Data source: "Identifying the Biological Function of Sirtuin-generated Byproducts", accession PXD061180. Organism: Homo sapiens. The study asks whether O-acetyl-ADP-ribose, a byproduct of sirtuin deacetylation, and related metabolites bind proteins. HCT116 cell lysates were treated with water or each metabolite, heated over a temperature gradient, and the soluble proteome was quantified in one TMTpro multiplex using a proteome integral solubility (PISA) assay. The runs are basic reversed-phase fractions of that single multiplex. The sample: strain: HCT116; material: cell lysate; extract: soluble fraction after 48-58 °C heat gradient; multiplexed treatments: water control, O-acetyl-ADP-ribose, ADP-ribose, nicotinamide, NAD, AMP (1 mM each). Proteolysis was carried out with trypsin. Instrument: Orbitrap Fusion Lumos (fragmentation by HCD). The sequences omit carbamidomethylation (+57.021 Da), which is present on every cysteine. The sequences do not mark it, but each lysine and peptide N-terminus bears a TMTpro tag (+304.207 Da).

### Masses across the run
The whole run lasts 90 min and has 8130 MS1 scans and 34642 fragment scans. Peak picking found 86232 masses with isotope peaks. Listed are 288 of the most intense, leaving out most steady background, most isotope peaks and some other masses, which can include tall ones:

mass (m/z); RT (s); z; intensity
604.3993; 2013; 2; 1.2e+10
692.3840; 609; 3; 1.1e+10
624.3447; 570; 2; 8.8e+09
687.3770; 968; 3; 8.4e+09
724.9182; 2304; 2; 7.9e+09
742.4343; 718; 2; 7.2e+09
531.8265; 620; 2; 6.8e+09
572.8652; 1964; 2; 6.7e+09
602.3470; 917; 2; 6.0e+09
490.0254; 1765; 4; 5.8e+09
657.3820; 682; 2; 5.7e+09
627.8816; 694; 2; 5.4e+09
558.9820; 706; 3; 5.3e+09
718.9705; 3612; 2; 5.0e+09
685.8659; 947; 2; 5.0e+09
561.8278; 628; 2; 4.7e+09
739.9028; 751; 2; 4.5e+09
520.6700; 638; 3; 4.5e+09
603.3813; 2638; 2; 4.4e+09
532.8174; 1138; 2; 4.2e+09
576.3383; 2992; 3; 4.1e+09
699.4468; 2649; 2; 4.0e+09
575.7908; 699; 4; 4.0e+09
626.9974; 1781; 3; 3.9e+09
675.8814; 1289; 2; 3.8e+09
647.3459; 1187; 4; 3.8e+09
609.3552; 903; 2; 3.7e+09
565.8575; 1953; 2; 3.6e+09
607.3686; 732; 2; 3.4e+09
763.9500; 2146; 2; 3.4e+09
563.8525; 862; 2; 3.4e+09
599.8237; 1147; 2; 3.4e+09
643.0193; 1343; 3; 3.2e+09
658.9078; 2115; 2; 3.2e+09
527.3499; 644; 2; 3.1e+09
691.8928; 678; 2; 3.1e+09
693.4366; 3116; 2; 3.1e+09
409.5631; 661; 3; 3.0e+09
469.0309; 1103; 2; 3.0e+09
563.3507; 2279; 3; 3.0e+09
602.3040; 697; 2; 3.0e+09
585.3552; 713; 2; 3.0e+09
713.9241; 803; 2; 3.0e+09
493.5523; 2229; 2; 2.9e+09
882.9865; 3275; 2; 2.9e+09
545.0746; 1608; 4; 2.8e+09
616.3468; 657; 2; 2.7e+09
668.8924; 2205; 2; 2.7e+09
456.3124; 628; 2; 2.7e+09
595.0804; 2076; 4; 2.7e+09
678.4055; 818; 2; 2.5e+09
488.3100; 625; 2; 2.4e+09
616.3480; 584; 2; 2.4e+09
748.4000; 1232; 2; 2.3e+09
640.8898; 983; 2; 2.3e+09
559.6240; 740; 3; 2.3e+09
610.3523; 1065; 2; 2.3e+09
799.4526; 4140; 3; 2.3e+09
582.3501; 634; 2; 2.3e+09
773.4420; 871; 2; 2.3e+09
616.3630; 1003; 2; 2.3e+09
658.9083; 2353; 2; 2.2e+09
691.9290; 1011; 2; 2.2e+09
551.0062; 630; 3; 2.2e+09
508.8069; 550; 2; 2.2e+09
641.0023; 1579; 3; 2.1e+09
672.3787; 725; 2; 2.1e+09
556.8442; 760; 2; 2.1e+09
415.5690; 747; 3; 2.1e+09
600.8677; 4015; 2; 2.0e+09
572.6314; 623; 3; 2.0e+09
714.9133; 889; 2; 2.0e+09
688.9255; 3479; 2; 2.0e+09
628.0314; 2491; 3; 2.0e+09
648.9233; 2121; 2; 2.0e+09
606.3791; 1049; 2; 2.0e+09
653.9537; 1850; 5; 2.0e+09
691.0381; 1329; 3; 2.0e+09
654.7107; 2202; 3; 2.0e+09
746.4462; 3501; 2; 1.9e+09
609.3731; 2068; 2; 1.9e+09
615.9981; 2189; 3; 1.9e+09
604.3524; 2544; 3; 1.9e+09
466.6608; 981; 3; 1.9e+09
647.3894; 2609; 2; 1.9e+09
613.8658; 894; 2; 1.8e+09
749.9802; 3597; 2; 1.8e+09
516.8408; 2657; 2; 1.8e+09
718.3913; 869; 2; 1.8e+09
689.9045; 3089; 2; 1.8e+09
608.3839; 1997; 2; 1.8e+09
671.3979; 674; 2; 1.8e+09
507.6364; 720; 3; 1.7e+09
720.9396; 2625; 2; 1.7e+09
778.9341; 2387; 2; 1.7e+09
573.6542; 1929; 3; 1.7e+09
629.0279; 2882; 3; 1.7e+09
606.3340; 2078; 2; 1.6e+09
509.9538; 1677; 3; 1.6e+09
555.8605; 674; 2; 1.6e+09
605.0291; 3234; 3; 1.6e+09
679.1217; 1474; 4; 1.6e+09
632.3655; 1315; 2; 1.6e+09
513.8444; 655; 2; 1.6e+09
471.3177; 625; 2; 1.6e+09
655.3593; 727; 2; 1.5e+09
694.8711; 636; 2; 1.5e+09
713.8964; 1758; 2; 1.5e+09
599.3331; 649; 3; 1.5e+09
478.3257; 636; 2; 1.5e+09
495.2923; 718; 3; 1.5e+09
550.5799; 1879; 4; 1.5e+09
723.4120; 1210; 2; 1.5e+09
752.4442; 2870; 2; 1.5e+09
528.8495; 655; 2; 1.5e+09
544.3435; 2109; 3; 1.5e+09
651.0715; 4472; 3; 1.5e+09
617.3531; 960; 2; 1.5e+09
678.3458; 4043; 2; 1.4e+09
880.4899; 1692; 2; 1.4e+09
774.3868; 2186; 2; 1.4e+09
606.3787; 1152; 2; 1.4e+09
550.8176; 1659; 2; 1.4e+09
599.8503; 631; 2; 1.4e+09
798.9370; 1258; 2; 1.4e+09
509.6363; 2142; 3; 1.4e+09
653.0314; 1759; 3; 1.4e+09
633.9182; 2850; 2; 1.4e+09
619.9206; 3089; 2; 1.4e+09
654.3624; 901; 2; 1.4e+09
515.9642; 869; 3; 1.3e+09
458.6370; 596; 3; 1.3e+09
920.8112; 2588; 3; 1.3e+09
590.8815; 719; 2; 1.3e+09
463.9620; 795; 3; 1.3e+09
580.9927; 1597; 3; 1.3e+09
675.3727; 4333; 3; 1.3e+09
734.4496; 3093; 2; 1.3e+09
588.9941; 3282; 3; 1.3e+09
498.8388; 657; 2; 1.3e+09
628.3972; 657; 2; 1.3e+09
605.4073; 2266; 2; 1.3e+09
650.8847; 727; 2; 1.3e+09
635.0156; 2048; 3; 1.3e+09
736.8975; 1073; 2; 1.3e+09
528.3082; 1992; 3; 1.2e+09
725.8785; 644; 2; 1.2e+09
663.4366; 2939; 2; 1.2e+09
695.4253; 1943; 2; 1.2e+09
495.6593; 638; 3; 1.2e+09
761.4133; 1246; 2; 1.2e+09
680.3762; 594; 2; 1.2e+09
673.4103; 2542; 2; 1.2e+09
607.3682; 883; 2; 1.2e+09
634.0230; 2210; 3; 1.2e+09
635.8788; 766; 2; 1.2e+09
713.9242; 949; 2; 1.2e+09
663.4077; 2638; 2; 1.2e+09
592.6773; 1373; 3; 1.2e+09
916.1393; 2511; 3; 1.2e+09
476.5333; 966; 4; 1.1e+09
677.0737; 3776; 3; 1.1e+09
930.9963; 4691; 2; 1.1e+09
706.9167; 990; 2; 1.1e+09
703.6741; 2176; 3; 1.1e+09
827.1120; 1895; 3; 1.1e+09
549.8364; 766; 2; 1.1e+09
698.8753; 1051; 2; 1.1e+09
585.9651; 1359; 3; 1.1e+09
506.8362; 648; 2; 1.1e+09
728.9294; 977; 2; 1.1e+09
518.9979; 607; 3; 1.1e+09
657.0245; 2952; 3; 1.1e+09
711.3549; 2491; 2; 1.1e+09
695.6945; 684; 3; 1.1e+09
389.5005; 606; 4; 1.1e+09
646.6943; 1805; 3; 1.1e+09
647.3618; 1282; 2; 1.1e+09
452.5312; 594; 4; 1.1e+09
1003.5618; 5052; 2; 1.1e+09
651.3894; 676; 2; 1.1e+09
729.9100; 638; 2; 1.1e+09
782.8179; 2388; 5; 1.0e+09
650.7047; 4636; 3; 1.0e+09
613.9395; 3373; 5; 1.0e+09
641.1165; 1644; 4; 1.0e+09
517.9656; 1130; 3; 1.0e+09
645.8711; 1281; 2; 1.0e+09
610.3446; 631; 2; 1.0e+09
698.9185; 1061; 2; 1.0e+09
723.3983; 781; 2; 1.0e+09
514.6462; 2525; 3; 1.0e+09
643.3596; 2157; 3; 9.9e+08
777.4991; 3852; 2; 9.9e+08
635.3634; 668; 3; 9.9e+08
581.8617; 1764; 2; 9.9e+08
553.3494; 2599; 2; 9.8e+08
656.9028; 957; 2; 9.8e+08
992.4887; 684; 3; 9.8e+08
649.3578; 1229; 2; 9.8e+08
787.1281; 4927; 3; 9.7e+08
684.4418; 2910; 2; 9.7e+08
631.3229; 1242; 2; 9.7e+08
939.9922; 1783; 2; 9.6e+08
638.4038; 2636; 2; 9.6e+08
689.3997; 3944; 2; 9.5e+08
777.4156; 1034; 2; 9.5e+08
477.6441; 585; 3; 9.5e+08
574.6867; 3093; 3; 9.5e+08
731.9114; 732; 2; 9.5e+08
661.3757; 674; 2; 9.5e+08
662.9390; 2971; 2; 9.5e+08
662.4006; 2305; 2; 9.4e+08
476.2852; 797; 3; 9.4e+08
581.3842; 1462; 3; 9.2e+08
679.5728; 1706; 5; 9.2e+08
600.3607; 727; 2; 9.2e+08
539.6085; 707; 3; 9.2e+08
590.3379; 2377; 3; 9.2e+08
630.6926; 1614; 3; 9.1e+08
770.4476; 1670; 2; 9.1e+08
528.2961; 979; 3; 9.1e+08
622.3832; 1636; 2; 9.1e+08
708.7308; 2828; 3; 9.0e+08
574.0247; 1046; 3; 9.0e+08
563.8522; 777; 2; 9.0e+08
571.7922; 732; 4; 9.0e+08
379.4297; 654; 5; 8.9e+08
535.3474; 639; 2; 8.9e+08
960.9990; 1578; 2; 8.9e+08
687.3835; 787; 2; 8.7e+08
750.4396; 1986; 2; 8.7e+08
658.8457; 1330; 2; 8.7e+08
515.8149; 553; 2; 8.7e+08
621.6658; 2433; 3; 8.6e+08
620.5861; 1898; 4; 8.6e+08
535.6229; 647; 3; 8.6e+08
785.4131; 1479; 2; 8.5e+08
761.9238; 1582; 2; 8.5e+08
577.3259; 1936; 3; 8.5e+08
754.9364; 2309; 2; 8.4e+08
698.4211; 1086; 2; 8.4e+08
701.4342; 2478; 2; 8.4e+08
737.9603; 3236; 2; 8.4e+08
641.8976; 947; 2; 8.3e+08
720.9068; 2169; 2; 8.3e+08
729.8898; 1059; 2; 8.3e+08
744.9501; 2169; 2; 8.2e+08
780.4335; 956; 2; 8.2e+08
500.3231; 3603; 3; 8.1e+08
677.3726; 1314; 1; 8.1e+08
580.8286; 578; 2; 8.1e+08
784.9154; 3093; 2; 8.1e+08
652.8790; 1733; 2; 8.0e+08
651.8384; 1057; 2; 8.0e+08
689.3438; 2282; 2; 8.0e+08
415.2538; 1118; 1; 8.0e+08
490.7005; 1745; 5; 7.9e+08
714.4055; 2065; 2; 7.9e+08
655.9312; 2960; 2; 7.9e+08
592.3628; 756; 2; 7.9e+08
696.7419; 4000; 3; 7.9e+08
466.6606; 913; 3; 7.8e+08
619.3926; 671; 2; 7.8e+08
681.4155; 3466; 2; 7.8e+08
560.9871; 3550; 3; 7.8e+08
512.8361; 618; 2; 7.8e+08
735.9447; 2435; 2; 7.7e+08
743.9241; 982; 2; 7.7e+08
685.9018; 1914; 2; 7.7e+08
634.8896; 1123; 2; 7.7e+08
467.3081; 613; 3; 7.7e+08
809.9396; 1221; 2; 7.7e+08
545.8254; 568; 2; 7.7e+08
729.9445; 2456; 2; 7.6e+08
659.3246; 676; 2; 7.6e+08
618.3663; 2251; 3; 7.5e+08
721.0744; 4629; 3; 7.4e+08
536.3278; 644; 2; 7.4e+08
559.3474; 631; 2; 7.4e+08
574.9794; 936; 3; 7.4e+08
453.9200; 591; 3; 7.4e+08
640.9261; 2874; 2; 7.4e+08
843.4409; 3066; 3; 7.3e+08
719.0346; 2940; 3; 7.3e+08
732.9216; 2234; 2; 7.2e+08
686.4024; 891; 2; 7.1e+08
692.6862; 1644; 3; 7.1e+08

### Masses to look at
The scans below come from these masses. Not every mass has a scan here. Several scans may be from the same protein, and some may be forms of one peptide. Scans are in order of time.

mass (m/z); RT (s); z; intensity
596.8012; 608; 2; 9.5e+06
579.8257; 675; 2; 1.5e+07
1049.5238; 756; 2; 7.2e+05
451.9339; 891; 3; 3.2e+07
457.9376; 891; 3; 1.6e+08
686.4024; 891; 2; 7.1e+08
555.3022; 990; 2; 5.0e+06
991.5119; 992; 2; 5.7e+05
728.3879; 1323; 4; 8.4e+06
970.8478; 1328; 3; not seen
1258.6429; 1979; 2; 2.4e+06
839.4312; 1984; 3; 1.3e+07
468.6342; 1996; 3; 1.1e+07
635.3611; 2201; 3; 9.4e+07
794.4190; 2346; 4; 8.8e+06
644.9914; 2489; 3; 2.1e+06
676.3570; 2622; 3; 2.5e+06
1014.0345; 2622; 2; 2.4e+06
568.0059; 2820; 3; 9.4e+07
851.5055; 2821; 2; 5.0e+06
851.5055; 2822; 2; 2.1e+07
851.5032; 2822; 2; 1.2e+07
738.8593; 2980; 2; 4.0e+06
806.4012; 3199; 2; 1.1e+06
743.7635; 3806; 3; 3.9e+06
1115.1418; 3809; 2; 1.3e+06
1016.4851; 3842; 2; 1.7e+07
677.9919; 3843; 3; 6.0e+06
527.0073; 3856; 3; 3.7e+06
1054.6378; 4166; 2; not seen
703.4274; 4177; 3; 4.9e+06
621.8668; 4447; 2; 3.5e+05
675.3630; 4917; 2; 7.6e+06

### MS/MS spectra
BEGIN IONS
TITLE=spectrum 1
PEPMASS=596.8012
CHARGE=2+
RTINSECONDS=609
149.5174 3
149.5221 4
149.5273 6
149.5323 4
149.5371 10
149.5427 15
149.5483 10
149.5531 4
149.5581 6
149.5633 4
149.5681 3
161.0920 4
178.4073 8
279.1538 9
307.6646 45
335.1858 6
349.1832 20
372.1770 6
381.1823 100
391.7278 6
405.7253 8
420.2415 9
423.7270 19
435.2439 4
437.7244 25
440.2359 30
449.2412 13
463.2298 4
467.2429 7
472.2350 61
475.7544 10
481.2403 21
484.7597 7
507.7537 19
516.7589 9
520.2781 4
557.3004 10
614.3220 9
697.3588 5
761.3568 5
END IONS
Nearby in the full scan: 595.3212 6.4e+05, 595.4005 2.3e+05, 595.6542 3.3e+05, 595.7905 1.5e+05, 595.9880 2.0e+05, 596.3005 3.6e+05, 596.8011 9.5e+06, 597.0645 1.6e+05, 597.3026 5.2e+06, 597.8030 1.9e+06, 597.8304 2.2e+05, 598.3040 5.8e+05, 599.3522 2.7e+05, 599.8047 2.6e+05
Annotation: y2 at 161.0920, b4-H2O++ at 372.1770, b4++ at 381.1823, b1 at 420.2415, b5++ at 437.7244, b6-H2O++ at 472.2350, b6++ at 481.2403, b7-H2O++ at 507.7537, b7++ at 516.7589, b2 at 557.3004, b3 at 614.3220, b4-CH4SO at 697.3588, b4 at 761.3568
Candidate sequences:
1. DHGM[Oxidation]LSAAA (confidence 0.99)
From: 26S proteasome non-ATPase regulatory subunit 2 (PSMD2, Q13200)

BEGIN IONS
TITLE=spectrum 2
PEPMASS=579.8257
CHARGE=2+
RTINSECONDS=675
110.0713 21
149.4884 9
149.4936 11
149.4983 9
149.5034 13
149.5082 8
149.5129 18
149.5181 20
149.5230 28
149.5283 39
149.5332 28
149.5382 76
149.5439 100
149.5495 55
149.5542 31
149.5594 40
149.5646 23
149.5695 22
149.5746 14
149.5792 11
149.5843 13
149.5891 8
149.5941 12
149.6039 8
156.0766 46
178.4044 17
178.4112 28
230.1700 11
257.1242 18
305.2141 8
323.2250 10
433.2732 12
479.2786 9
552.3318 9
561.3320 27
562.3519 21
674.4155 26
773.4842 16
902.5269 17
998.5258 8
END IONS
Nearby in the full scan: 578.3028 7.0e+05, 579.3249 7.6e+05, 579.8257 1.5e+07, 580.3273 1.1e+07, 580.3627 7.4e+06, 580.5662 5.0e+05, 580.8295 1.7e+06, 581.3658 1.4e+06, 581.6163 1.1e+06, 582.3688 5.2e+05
Annotation: imm. H at 110.0713, y1 at 156.0766, y2 at 257.1242, tag ion at 305.2141, b1 at 433.2732, b2 at 561.3320, b3 at 674.4155, b4 at 773.4842, b5 at 902.5269
Candidate sequences:
1. QQLVETH (confidence 0.99)
From: Amyloid-beta precursor protein (APP, P05067) (or a close relative)

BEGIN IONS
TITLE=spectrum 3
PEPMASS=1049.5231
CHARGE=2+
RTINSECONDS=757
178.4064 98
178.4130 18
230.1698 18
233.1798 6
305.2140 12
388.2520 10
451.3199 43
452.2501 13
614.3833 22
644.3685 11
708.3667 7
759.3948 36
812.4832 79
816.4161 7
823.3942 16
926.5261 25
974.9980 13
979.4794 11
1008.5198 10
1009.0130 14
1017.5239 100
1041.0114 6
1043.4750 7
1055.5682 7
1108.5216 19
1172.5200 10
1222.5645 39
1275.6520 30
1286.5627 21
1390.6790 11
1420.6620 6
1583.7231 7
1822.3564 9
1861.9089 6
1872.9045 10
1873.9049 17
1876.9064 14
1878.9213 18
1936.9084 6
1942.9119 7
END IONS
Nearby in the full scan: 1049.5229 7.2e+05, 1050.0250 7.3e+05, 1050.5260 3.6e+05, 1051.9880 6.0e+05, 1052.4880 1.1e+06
Annotation: tag ion at 305.2140, y1 at 451.3199, b1 at 452.2501, y2 at 614.3833, b3-CH4SO at 644.3685, b3 at 708.3667, b4-CH4SO at 759.3948, y4 at 812.4832, b5-CH4SO at 816.4161, b4 at 823.3942, y5 at 926.5261, b6-CH4SO at 979.4794, precursor-CH4SO++ at 1017.5239, precursor-NH3++ at 1041.0114, b6 at 1043.4750, y6 at 1055.5682, b7-CH4SO at 1108.5216, b7 at 1172.5200, b8-CH4SO at 1222.5645, y8 at 1275.6520, b8 at 1286.5627, y9 at 1390.6790, b10-CH4SO at 1420.6620, b11-CH4SO at 1583.7231
Candidate sequences:
1. M[Oxidation]QQN[Deamidated]GYENPTYK (confidence 0.99)
From: Amyloid-beta precursor protein (APP, P05067)

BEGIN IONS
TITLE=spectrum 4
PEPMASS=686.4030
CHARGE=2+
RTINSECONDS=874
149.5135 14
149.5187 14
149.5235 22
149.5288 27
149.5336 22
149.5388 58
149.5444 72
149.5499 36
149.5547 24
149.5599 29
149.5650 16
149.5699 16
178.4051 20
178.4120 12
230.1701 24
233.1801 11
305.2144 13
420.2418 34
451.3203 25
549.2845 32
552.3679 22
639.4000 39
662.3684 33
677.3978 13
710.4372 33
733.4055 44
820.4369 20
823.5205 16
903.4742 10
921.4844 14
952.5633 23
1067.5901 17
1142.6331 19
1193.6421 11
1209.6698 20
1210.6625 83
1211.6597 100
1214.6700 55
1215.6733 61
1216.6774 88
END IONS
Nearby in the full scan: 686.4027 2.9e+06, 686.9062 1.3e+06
Annotation: tag ion at 305.2144, b1 at 420.2418, y1 at 451.3203, b2 at 549.2845, y2 at 552.3679, y3 at 639.4000, b3 at 662.3684, precursor-H2O++ at 677.3978, y4 at 710.4372, b4 at 733.4055, b5 at 820.4369, y5 at 823.5205, b6-H2O at 903.4742, b6 at 921.4844, y6 at 952.5633
Candidate sequences:
1. DELASTK (confidence 0.99)
From: B-cell receptor-associated protein 31 (BCAP31, P51572)

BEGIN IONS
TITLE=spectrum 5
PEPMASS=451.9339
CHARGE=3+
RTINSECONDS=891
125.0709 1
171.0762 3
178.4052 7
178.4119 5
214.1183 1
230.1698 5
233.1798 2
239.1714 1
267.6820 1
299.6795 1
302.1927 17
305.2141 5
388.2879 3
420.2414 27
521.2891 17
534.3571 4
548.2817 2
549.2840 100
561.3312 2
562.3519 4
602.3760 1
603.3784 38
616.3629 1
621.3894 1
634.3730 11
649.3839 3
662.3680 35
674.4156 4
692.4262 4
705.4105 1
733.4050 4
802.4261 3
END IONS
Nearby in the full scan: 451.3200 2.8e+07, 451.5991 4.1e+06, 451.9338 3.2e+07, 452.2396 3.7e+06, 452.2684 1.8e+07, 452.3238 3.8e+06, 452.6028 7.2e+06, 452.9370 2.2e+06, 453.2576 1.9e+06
Relative to scan 4, the neutral mass is about 18.01 Da lighter. The peaks in common include that scan's b1, b2, b3 and b4. Moved by the same mass: that scan's y2 to 534.3571, y3 to 621.3894, y4 to 692.4262.
Annotation: int ST[Dehydrated] at 171.0762, y2++ at 267.6820, y3-H2O++ at 302.1927, tag ion at 305.2141, b1 at 420.2414, a2 at 521.2891, y2 at 534.3571, b2 at 549.2840, y3-H2O at 603.3784, y3 at 621.3894, a3 at 634.3730, b3 at 662.3680, y4-H2O at 674.4156, y4 at 692.4262, a4 at 705.4105, b4 at 733.4050, b5-H2O at 802.4261
Candidate sequences:
1. DELAST[Dehydrated]K (confidence 0.85)
2. DELAS[Dehydrated]TK (confidence 0.05)
From: B-cell receptor-associated protein 31 (BCAP31, P51572)

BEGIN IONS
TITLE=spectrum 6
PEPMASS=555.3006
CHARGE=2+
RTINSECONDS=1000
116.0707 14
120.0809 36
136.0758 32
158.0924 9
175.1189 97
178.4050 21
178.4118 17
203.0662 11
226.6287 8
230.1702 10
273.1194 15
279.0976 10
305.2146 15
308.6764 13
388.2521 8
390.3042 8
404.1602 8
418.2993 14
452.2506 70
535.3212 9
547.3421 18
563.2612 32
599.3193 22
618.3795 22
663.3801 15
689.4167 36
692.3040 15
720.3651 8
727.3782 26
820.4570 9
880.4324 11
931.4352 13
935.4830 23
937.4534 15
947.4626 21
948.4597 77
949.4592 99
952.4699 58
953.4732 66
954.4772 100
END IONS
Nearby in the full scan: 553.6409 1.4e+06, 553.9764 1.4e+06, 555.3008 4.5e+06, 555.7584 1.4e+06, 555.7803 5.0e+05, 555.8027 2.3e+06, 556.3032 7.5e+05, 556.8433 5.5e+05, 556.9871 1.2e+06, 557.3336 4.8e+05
Annotation: y1-NH3 at 158.0924, y1 at 175.1189, y2-NH3 at 273.1194, tag ion at 305.2146, a1 at 390.3042, y3-NH3 at 404.1602, b1 at 418.2993, b2 at 547.3421, y5 at 563.2612, b3 at 618.3795, b4 at 689.4167, y6 at 692.3040, b5 at 820.4570, b6 at 935.4830
Candidate sequences:
1. IEAAMDR (confidence 0.99)
From: Afadin (AFDN, P55196)

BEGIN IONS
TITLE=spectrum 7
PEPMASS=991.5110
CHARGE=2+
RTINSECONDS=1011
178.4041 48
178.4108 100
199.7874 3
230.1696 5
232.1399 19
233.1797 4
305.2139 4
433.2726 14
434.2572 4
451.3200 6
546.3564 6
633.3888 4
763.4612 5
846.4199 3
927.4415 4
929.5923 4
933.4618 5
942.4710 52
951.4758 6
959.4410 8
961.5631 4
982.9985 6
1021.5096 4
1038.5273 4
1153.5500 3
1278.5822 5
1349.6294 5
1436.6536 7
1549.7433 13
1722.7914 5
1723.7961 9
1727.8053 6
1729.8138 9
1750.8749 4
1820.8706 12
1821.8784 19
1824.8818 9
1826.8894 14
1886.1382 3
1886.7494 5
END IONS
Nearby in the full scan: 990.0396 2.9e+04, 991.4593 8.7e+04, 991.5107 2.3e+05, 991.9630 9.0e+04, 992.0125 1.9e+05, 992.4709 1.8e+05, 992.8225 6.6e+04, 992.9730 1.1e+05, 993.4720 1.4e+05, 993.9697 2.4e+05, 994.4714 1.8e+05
Annotation: y2 at 232.1399, tag ion at 305.2139, b1 at 433.2726, b2 at 546.3564, b3 at 633.3888, precursor-NH3++ at 982.9985, y13 at 1278.5822, y14 at 1349.6294, y15 at 1436.6536, y16 at 1549.7433, b15 at 1750.8749
Candidate sequences:
1. QLSAGSNTSAALTEDGR (confidence 0.90)
From: X-linked retinitis pigmentosa GTPase regulator (RPGR, Q92834)

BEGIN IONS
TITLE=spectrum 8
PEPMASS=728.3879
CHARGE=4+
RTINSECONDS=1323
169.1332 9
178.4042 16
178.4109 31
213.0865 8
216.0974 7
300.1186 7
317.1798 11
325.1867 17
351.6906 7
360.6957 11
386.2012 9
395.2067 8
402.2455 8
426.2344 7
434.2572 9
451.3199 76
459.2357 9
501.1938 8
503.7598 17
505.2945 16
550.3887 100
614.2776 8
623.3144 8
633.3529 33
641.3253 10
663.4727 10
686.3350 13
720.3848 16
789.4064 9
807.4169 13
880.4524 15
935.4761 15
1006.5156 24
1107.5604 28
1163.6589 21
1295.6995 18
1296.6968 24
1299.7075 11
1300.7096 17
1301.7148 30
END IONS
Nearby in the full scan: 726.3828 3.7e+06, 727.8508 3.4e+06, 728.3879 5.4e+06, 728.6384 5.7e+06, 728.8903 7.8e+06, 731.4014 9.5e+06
Annotation: int PD at 213.0865, int QS at 216.0974, int PDS at 300.1186, int PVQ at 325.1867, int TPVQ at 426.2344, b1 at 434.2572, y1 at 451.3199, int PDSSN at 501.1938, b2 at 505.2945, y2 at 550.3887, int PDSSNI at 614.2776, b3 at 633.3529, int PVQTSQ at 641.3253, y3 at 663.4727, b4 at 720.3848, b5-H2O at 789.4064, b5 at 807.4169, b6 at 935.4761, b7 at 1006.5156, b8 at 1107.5604, y8 at 1163.6589
Candidate sequences:
1. EAQSSQATPVQTSQPDSSNIVK (confidence 0.99)
From: 5'-3' exoribonuclease 1 (XRN1, Q8IZH2)

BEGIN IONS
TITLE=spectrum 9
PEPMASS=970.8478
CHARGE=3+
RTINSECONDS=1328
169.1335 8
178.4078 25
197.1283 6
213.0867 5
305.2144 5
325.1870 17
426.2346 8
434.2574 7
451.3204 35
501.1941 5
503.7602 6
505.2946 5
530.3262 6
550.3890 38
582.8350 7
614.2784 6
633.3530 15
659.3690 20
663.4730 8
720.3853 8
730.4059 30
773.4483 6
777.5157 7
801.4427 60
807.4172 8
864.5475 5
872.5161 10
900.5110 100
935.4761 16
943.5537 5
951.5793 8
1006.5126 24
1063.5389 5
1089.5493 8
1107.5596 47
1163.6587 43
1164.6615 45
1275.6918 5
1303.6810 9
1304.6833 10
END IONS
Same neutral mass as scan 8, at another charge and at about the same time. Shared peaks include that scan's b5, b6, b7, b8, y1, y2, y3 and y8.
Annotation: int PV-CO at 169.1335, int PV at 197.1283, int PD at 213.0867, tag ion at 305.2144, int PVQ at 325.1870, int TPVQ at 426.2346, b1 at 434.2574, y1 at 451.3204, int PDSSN at 501.1941, b2 at 505.2946, y2 at 550.3890, int PDSSNI at 614.2784, b3 at 633.3530, y3 at 663.4730, b4 at 720.3853, y4 at 777.5157, b5 at 807.4172, y5 at 864.5475, b6 at 935.4761, y6 at 951.5793, b7 at 1006.5126, b8-H2O at 1089.5493, b8 at 1107.5596, y8 at 1163.6587, y8 M+1 at 1164.6615, a10 at 1275.6918, b10 at 1303.6810, b10 M+1 at 1304.6833
Candidate sequences:
1. EAQSSQATPVQTSQPDSSNIVK (confidence 0.99)
From: 5'-3' exoribonuclease 1 (XRN1, Q8IZH2)

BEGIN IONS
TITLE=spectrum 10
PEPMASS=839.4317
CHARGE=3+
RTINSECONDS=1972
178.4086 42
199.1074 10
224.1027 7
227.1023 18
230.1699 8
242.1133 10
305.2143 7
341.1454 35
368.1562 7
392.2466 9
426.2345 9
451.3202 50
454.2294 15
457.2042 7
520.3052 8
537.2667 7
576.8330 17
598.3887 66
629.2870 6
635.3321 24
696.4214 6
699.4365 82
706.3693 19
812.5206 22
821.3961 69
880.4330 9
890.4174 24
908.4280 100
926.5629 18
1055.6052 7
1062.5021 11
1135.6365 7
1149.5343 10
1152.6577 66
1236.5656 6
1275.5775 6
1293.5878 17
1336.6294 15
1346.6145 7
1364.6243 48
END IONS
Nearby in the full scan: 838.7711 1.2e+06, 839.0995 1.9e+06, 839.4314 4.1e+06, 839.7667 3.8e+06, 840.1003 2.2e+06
Annotation: int PE-CO at 199.1074, int SPG-H2O at 224.1027, int PE at 227.1023, int SPG at 242.1133, tag ion at 305.2143, int PEN at 341.1454, b1 at 392.2466, y1 at 451.3202, int PENL at 454.2294, int PGSSGA at 457.2042, b2 at 520.3052, y7++ at 576.8330, y2 at 598.3887, b3 at 635.3321, y3 at 699.4365, b4 at 706.3693, y4 at 812.5206, b5 at 821.3961, a6 at 880.4330, b6-H2O at 890.4174, b6 at 908.4280, y5 at 926.5629, y6 at 1055.6052, b8 at 1062.5021, y7-NH3 at 1135.6365, b9 at 1149.5343, y7 at 1152.6577, b10 at 1236.5656, b11-H2O at 1275.5775, b11 at 1293.5878, a12 at 1336.6294, b12-H2O at 1346.6145, b12 at 1364.6243
Candidate sequences:
1. SQDADSPGSSGAPENLTFK (confidence 0.99)
From: Afadin (AFDN, P55196)

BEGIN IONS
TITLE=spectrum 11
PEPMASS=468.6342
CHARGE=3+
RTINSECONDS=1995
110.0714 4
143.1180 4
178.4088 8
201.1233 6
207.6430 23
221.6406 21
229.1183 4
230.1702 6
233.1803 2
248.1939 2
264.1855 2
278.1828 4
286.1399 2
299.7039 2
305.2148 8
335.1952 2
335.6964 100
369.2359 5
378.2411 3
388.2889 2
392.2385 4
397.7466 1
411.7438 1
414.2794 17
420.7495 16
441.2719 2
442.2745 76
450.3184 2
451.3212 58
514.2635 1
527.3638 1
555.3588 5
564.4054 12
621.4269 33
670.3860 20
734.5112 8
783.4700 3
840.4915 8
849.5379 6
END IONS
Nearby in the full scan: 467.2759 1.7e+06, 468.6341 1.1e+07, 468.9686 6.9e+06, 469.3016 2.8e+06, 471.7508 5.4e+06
Annotation: imm. H at 110.0714, int ID-CO at 201.1233, b1++ at 221.6406, int ID at 229.1183, b2++ at 278.1828, int DLG at 286.1399, tag ion at 305.2148, b3++ at 335.6964, b4++ at 392.2385, b5-H2O++ at 411.7438, a1 at 414.2794, b5++ at 420.7495, b1 at 442.2745, y1 at 451.3212, a2 at 527.3638, b2 at 555.3588, y2 at 564.4054, y3 at 621.4269, b3 at 670.3860, y4 at 734.5112, b4 at 783.4700, b5 at 840.4915, y5 at 849.5379
Candidate sequences:
1. HIDLGIK (confidence 0.95)
From: Large ribosomal subunit protein uL5 (RPL11, P62913) (or a close relative)

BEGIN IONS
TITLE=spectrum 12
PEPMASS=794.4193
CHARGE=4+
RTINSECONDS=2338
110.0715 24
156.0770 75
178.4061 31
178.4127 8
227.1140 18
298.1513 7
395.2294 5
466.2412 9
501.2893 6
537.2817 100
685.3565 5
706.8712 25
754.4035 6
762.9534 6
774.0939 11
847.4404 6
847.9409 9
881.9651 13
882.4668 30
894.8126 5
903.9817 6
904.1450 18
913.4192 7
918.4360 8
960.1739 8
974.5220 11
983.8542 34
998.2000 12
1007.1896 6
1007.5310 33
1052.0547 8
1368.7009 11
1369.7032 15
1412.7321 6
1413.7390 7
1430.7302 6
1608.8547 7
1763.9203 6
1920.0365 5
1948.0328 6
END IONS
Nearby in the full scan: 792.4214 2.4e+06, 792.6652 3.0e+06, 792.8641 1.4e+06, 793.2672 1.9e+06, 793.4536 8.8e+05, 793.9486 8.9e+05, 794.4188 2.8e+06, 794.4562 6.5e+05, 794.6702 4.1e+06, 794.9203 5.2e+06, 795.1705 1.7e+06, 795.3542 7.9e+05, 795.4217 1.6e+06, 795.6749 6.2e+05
Annotation: imm. H at 110.0715, y1 at 156.0770, y2 at 227.1140, y3 at 298.1513, int PPSL at 395.2294, y5 at 466.2412, b7++ at 537.2817, b10++ at 706.8712, b13++ at 847.4404, b13++ M+1 at 847.9409, y18++ at 881.9651, b14++ at 903.9817, b27+++ at 1007.1896, y14 at 1368.7009, y14 M+1 at 1369.7032, b10 at 1412.7321, b10 M+1 at 1413.7390
Candidate sequences:
1. TSDRPPDPLEPPSLPAERPGPPTPAAAH (confidence 0.90)
From: Mitochondrial antiviral-signaling protein (MAVS, Q7Z434)

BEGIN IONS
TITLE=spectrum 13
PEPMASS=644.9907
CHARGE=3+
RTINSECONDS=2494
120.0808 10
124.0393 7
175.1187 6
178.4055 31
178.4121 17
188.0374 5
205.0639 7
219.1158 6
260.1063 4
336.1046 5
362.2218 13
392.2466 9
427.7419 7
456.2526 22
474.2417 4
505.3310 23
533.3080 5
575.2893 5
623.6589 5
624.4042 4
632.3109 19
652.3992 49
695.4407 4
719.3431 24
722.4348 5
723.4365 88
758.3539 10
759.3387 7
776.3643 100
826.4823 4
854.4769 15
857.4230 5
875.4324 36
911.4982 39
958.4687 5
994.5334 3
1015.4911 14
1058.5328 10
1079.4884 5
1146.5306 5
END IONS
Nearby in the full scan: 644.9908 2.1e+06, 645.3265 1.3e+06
Annotation: imm. F at 120.0808, y1 at 175.1187, int GM[Oxidation] at 205.0639, int AMG at 260.1063, int MGM[Oxidation] at 336.1046, b1 at 392.2466, y4 at 474.2417, b2 at 505.3310, y5 at 575.2893, precursor-CH4SO+++ at 623.6589, a3 at 624.4042, y6 at 632.3109, b3 at 652.3992, a4 at 695.4407, y7 at 719.3431, b4 at 723.4365, y8-H2O at 758.3539, y8-NH3 at 759.3387, y8 at 776.3643, a5 at 826.4823, b5 at 854.4769, y9-H2O at 857.4230, y9 at 875.4324, b6 at 911.4982, y10-CH4SO at 958.4687, b7-CH4SO at 994.5334, y11-CH4SO at 1015.4911, b7 at 1058.5328, y11 at 1079.4884, y12-CH4SO at 1146.5306
Candidate sequences:
1. SIFAMGM[Oxidation]VGSGTNNAR (confidence 0.99)
From: 26S proteasome non-ATPase regulatory subunit 2 (PSMD2, Q13200)

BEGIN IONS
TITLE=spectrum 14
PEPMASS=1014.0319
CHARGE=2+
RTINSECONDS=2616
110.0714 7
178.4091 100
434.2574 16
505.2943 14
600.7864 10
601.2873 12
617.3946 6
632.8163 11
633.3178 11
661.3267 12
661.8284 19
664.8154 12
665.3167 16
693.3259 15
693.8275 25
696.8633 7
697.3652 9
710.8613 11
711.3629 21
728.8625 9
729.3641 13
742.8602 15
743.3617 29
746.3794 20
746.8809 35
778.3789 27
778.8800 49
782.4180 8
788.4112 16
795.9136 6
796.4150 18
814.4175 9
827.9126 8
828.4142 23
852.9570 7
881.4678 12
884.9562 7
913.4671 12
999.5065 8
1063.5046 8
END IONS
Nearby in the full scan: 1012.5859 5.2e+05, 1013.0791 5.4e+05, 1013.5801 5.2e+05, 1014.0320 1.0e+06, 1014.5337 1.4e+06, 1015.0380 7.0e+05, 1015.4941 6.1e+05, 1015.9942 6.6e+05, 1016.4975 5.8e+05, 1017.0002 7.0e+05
Annotation: imm. H at 110.0714, b1 at 434.2574, b2 at 505.2943, b9++ at 600.7864, b9++ M+1 at 601.2873, b10++ at 664.8154, b10++ M+1 at 665.3167, b11++ at 693.3259, b12++ at 742.8602, b13++ at 778.3789, b13++ M+1 at 778.8800, b5 at 788.4112, b14++ at 827.9126, b8-CH4SO at 999.5065, b8 at 1063.5046
Candidate sequences:
1. EAPADM[Oxidation]GAHQGVAVLGIA (confidence 0.99)
From: 26S proteasome non-ATPase regulatory subunit 2 (PSMD2, Q13200)

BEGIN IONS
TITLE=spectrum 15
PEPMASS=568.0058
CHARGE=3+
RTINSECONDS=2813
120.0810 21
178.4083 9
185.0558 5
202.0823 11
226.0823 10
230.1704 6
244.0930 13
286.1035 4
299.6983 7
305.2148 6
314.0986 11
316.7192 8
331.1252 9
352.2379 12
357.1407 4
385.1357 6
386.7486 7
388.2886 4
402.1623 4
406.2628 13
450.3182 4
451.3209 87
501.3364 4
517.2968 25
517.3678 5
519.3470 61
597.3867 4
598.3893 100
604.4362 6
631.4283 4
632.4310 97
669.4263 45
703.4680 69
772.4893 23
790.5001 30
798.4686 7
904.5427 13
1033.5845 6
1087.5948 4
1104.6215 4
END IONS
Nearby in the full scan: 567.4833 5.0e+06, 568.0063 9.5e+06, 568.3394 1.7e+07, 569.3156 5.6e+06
Annotation: imm. F at 120.0810, int SN at 202.0823, int NE-H2O at 226.0823, int NE at 244.0930, y2++ at 299.6983, tag ion at 305.2148, int SNE at 331.1252, int ASNE at 402.1623, b1 at 406.2628, y1 at 451.3209, b2-H2O at 501.3364, b2 at 519.3470, y2 at 598.3893, a3 at 604.4362, b3 at 632.4310, y3 at 669.4263, b4 at 703.4680, b5-H2O at 772.4893, b5 at 790.5001, y4 at 798.4686, b6 at 904.5427, b7 at 1033.5845, b8-NH3 at 1087.5948, b8 at 1104.6215
Candidate sequences:
1. TLLASNEAFK (confidence 0.99)
From: B-cell receptor-associated protein 31 (BCAP31, P51572)

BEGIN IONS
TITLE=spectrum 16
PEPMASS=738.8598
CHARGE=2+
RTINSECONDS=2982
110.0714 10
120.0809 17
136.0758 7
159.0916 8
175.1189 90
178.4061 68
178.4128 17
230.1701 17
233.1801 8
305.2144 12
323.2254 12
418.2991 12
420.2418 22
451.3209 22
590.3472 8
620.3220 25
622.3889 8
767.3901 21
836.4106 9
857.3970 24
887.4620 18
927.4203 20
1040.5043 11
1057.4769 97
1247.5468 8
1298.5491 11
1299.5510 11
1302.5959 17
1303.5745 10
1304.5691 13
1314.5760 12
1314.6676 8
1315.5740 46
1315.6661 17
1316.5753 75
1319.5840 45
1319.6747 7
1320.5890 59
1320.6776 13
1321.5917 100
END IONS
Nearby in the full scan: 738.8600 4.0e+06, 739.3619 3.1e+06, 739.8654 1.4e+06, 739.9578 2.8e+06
Annotation: imm. F at 120.0809, y1 at 175.1189, tag ion at 305.2144, b1 at 420.2418, b3 at 620.3220, b4 at 767.3901, y6 at 857.3970, b5 at 927.4203, b6 at 1040.5043, y8 at 1057.4769, b8 at 1302.5959
Candidate sequences:
1. DAEFCLFDR (confidence 0.99)
From: 5'-3' exoribonuclease 1 (XRN1, Q8IZH2)

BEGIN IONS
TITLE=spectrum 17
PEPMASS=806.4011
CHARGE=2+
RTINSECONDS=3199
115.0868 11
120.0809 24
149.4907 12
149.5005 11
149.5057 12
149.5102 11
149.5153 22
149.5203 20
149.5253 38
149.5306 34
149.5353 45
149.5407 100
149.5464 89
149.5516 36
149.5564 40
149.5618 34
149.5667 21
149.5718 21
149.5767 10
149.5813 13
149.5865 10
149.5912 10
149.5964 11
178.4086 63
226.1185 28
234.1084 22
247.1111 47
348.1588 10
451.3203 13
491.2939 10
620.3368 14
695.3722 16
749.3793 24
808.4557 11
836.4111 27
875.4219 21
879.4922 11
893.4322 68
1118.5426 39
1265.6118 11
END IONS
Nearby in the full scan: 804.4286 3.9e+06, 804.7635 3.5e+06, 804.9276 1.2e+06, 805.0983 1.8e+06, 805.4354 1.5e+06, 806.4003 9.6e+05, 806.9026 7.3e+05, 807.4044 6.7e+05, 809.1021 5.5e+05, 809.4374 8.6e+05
Annotation: imm. F at 120.0809, y2 at 234.1084, b1 at 491.2939, b2 at 620.3368, b3 at 749.3793, b4 at 836.4111, b5-H2O at 875.4219, b5 at 893.4322, b7 at 1118.5426, b8 at 1265.6118
Candidate sequences:
1. WEESGPQFITN (confidence 0.99)
From: Mitotic spindle assembly checkpoint protein MAD2A (MAD2L1, Q13257)

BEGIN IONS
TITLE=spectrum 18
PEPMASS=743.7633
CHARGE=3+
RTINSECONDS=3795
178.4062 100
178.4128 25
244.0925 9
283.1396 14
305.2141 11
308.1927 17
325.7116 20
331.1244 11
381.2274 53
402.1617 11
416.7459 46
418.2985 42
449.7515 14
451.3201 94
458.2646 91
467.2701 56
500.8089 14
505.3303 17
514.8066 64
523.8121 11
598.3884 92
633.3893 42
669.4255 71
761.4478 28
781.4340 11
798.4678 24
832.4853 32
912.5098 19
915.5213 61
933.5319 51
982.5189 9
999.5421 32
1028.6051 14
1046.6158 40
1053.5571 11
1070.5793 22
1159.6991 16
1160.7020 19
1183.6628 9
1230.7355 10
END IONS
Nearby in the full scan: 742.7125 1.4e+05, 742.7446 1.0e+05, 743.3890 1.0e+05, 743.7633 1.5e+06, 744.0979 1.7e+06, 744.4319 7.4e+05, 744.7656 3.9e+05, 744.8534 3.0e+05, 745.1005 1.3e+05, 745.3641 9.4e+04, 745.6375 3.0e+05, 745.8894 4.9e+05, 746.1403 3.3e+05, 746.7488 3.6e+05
Relative to scan 15, this peptide measures about 527.27 Da heavier. The peaks in common include that scan's y1, y2, y3 and y4. Moved by the same mass: that scan's b1 to 933.5319 (b6 here), b2 to 1046.6158 (b7 here), b3 to 1159.6991 (b8 here), b4 to 1230.7355 (b9 here).
Annotation: int NE at 244.0925, tag ion at 305.2141, int SNE at 331.1244, int ASNE at 402.1617, b1 at 418.2985, y1 at 451.3201, b2 at 505.3303, y2 at 598.3884, b3 at 633.3893, y3 at 669.4255, b4 at 761.4478, y4-NH3 at 781.4340, y4 at 798.4678, b5 at 832.4853, y5 at 912.5098, b6-H2O at 915.5213, b6 at 933.5319, y6-NH3 at 982.5189, y6 at 999.5421, b7-H2O at 1028.6051, b7 at 1046.6158, y7-NH3 at 1053.5571, y7 at 1070.5793, b8 at 1159.6991, b8 M+1 at 1160.7020, y8 at 1183.6628, b9 at 1230.7355
Candidate sequences:
1. ISQQATLLASNEAFK (confidence 0.99)
From: B-cell receptor-associated protein 31 (BCAP31, P51572)

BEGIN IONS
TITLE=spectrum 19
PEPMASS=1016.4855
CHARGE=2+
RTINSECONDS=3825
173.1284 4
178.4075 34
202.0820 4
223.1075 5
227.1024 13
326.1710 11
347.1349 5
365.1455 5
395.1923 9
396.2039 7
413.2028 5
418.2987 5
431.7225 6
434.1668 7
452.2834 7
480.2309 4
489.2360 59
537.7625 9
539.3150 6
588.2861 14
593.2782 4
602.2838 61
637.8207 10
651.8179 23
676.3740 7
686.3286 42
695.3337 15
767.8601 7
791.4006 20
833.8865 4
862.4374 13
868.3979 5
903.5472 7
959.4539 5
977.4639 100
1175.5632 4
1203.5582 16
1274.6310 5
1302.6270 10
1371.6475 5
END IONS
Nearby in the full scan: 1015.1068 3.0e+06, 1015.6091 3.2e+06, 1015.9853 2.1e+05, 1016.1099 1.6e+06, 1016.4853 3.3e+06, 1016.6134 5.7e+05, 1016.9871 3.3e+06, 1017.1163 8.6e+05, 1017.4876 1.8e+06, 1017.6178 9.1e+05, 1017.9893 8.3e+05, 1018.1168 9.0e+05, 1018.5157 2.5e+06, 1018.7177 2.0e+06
Annotation: int NS at 202.0820, int PE at 227.1024, int PEV at 326.1710, int SYN-H2O at 347.1349, int SYN at 365.1455, int PEVS at 413.2028, b1 at 452.2834, b7++ at 537.7625, b2 at 539.3150, b8-H2O++ at 593.2782, b8++ at 602.2838, b9++ at 651.8179, b3 at 676.3740, b10-H2O++ at 686.3286, b10++ at 695.3337, b11-H2O++ at 767.8601, b4 at 791.4006, b12++ at 833.8865, b5 at 862.4374, b13-H2O++ at 868.3979, b6-H2O at 959.4539, b6 at 977.4639, a8 at 1175.5632, b8 at 1203.5582, a9 at 1274.6310, b9 at 1302.6270, b10-H2O at 1371.6475
Candidate sequences:
1. FSHDADPEVSYNSIF (confidence 0.99)
From: 26S proteasome non-ATPase regulatory subunit 2 (PSMD2, Q13200)

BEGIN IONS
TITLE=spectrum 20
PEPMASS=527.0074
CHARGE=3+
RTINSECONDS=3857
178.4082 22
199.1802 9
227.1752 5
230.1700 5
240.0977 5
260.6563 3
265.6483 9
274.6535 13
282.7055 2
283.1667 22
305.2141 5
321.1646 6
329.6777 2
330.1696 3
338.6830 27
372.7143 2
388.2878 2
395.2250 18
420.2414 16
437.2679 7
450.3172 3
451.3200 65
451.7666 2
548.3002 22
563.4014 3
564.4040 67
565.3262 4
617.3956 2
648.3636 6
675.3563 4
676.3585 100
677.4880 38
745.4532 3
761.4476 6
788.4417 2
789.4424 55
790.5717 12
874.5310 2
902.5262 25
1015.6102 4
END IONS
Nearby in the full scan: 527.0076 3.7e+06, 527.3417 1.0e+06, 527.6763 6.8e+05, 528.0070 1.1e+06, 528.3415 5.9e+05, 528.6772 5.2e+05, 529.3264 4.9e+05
Annotation: int LL-CO at 199.1802, int LL at 227.1752, y2++ at 282.7055, tag ion at 305.2141, b1 at 420.2414, y1 at 451.3200, b2 at 548.3002, y2 at 564.4040, a3 at 648.3636, b3 at 676.3585, y3 at 677.4880, a4 at 761.4476, b4 at 789.4424, y4 at 790.5717, a5 at 874.5310, b5 at 902.5262, b6 at 1015.6102
Candidate sequences:
1. DQQLLLLK (confidence 0.99)
From: Acyl-CoA:lysophosphatidylglycerol acyltransferase 1 (LPGAT1, Q92604)

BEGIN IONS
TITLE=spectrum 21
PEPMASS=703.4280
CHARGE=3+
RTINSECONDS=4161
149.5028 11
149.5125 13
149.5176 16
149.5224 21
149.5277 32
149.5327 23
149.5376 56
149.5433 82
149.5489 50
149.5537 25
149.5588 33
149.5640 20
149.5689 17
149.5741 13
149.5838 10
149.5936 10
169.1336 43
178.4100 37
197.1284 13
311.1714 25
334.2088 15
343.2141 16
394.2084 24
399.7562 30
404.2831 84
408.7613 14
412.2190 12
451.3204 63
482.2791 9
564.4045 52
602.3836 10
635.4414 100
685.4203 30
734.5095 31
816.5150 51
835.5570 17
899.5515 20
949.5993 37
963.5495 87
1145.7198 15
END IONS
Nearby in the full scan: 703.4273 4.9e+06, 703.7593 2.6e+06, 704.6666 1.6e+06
Annotation: int PV-CO at 169.1336, int PV at 197.1284, int PVN at 311.1714, b1 at 404.2831, int PVNT at 412.2190, y1 at 451.3204, y2 at 564.4045, b3 at 602.3836, y3 at 635.4414, b4-H2O at 685.4203, y4 at 734.5095, b5 at 816.5150, y5 at 835.5570, b6-CH4SO at 899.5515, y6 at 949.5993, b6 at 963.5495, y8 at 1145.7198
Candidate sequences:
1. VPTTLM[Oxidation]PVNTVALK (confidence 0.99)
From: Mitochondrial antiviral-signaling protein (MAVS, Q7Z434)

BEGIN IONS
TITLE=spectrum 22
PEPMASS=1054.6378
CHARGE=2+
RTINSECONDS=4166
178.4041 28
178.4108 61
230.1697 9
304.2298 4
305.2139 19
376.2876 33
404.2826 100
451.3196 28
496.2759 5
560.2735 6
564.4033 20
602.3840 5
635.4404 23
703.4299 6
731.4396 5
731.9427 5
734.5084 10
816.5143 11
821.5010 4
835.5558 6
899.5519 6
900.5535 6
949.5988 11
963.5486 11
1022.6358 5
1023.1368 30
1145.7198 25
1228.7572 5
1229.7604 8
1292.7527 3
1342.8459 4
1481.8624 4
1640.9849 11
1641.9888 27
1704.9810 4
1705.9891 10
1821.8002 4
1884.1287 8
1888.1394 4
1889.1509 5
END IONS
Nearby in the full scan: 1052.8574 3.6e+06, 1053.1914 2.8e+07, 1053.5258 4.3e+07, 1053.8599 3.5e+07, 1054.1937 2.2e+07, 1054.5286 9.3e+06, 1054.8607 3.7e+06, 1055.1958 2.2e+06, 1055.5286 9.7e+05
Same neutral mass as scan 21, in a different charge state and at about the same time. Shared peaks include that scan's b6, y1, y2, y3, y4, y5, y6 and y8.
Annotation: tag ion at 305.2139, a1 at 376.2876, b1 at 404.2826, y1 at 451.3196, int PTTLM[Oxidation] at 560.2735, y2 at 564.4033, b3 at 602.3840, y3 at 635.4404, b4 at 703.4299, y4 at 734.5084, b5 at 816.5143, y5 at 835.5558, b6-CH4SO at 899.5519, b6-CH4SO M+1 at 900.5535, y6 at 949.5988, b6 at 963.5486, precursor-CH4SO++ at 1022.6358, y8 at 1145.7198, y9-CH4SO at 1228.7572, y9 at 1292.7527, y13-CH4SO at 1640.9849, y13 at 1704.9810
Candidate sequences:
1. VPTTLM[Oxidation]PVNTVALK (confidence 0.99)
From: Mitochondrial antiviral-signaling protein (MAVS, Q7Z434)

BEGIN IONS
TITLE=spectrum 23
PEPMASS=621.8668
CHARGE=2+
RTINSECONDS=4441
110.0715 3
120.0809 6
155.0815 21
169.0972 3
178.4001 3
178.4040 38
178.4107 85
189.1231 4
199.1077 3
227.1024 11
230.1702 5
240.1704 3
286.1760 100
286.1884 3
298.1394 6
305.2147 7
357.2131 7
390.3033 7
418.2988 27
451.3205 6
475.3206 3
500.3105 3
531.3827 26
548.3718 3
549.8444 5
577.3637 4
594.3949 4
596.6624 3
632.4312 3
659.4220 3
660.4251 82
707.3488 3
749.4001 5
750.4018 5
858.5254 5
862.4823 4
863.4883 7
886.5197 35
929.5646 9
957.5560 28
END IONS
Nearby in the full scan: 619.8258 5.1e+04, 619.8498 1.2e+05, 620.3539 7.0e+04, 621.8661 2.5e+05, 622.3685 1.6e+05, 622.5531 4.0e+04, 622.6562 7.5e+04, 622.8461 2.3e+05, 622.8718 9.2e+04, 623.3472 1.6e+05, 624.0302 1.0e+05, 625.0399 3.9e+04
Annotation: int PG at 155.0815, int AP at 169.0972, y2 at 189.1231, int EP-CO at 199.1077, int EP at 227.1024, y3 at 286.1760, int PEA at 298.1394, tag ion at 305.2147, y4 at 357.2131, a1 at 390.3033, b1 at 418.2988, b2 at 531.3827, a3 at 632.4312, b3 at 660.4251, a5 at 858.5254, b5 at 886.5197, a6 at 929.5646, b6 at 957.5560
Candidate sequences:
1. LLEPEAPGL (confidence 0.99)
From: Afadin (AFDN, P55196)

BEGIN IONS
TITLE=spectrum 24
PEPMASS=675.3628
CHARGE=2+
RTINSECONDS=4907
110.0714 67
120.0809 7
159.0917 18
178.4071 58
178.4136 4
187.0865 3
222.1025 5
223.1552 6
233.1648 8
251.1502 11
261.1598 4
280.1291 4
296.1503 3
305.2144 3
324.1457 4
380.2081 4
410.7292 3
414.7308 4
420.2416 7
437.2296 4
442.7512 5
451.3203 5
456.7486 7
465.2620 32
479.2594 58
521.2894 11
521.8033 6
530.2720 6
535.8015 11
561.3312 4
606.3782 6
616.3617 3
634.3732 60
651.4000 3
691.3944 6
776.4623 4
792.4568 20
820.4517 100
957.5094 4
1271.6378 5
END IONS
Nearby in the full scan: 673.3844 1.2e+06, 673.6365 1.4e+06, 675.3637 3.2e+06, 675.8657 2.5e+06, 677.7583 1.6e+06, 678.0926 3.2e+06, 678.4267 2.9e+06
Annotation: imm. H at 110.0714, imm. F at 120.0809, imm. W at 159.0917, int HL-CO at 223.1552, int LF-CO at 233.1648, int HL at 251.1502, int LF at 261.1598, y2 at 280.1291, int WH-CO at 296.1503, tag ion at 305.2144, int WH at 324.1457, b1 at 420.2416, int LWH at 437.2296, b5++ at 479.2594, b2 at 521.2894, y4 at 530.2720, b6++ at 535.8015, a3 at 606.3782, b3-H2O at 616.3617, b3 at 634.3732, a4 at 792.4568, b4 at 820.4517, b5 at 957.5094
Candidate sequences:
1. DTLWHLFN (confidence 0.98)
From: Mitochondrial antiviral-signaling protein (MAVS, Q7Z434)

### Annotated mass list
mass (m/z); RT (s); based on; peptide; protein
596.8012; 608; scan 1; DHGM[Oxidation]LSAAA; PSMD2
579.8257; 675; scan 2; QQLVETH; APP (or a close relative)
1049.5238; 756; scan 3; M[Oxidation]QQN[Deamidated]GYENPTYK; APP
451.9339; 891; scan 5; DELAST[Dehydrated]K (site uncertain); BCAP31
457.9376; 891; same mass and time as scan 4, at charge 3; DELASTK; BCAP31
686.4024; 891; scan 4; DELASTK; BCAP31
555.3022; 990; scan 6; IEAAMDR; AFDN
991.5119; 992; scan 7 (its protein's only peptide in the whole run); QLSAGSNTSAALTEDGR; RPGR (rests on one peptide)
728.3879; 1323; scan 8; EAQSSQATPVQTSQPDSSNIVK; XRN1
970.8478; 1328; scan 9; EAQSSQATPVQTSQPDSSNIVK; XRN1
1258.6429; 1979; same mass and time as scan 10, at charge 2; SQDADSPGSSGAPENLTFK; AFDN
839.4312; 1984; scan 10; SQDADSPGSSGAPENLTFK; AFDN
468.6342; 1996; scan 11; HIDLGIK; RPL11 (or a close relative)
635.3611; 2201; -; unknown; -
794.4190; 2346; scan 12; TSDRPPDPLEPPSLPAERPGPPTPAAAH; MAVS
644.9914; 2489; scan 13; SIFAMGM[Oxidation]VGSGTNNAR; PSMD2
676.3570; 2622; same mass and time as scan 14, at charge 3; EAPADM[Oxidation]GAHQGVAVLGIA; PSMD2
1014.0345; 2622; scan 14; EAPADM[Oxidation]GAHQGVAVLGIA; PSMD2
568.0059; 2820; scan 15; TLLASNEAFK; BCAP31
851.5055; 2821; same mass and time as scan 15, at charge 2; TLLASNEAFK; BCAP31
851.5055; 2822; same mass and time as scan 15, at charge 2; TLLASNEAFK; BCAP31
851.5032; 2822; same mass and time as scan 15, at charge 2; TLLASNEAFK; BCAP31
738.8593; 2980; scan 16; DAEFCLFDR; XRN1
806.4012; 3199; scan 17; WEESGPQFITN; MAD2L1
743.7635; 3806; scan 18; ISQQATLLASNEAFK; BCAP31
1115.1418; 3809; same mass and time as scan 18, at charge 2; ISQQATLLASNEAFK; BCAP31
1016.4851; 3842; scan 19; FSHDADPEVSYNSIF; PSMD2
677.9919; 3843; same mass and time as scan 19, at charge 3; FSHDADPEVSYNSIF; PSMD2
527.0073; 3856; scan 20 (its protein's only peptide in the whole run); DQQLLLLK; LPGAT1 (rests on one peptide)
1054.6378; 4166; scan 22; VPTTLM[Oxidation]PVNTVALK; MAVS
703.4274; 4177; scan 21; VPTTLM[Oxidation]PVNTVALK; MAVS
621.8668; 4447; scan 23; LLEPEAPGL; AFDN
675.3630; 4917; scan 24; DTLWHLFN; MAVS

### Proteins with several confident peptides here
- Scans 1, 13, 14 and 19: 4 peptides of 26S proteasome non-ATPase regulatory subunit 2 (PSMD2, Q13200). These scans cover residues 404-412, 641-658 and 713-740 of its 908 residues.
- Scans 2 and 3: 2 peptides of Amyloid-beta precursor protein (APP, P05067). These scans cover residues 451-457 and 752-763 of its 770 residues. 1 of the peptides could also come from a close relative.
- Scans 4, 5, 15 and 18: 3 peptides of B-cell receptor-associated protein 31 (BCAP31, P51572). These scans cover residues 123-137 and 193-199 of its 246 residues.
- Scans 6, 10 and 23: 3 peptides of Afadin (AFDN, P55196). These scans cover residues 1292-1298, 1675-1683 and 1774-1792 of its 1824 residues.
- Scans 8, 9 and 16: 2 peptides of 5'-3' exoribonuclease 1 (XRN1, Q8IZH2). These scans cover residues 1100-1108 and 1622-1643 of its 1706 residues.
- Scans 12, 21, 22 and 24: 3 peptides of Mitochondrial antiviral-signaling protein (MAVS, Q7Z434). These scans cover residues 53-60, 99-126 and 298-311 of its 540 residues.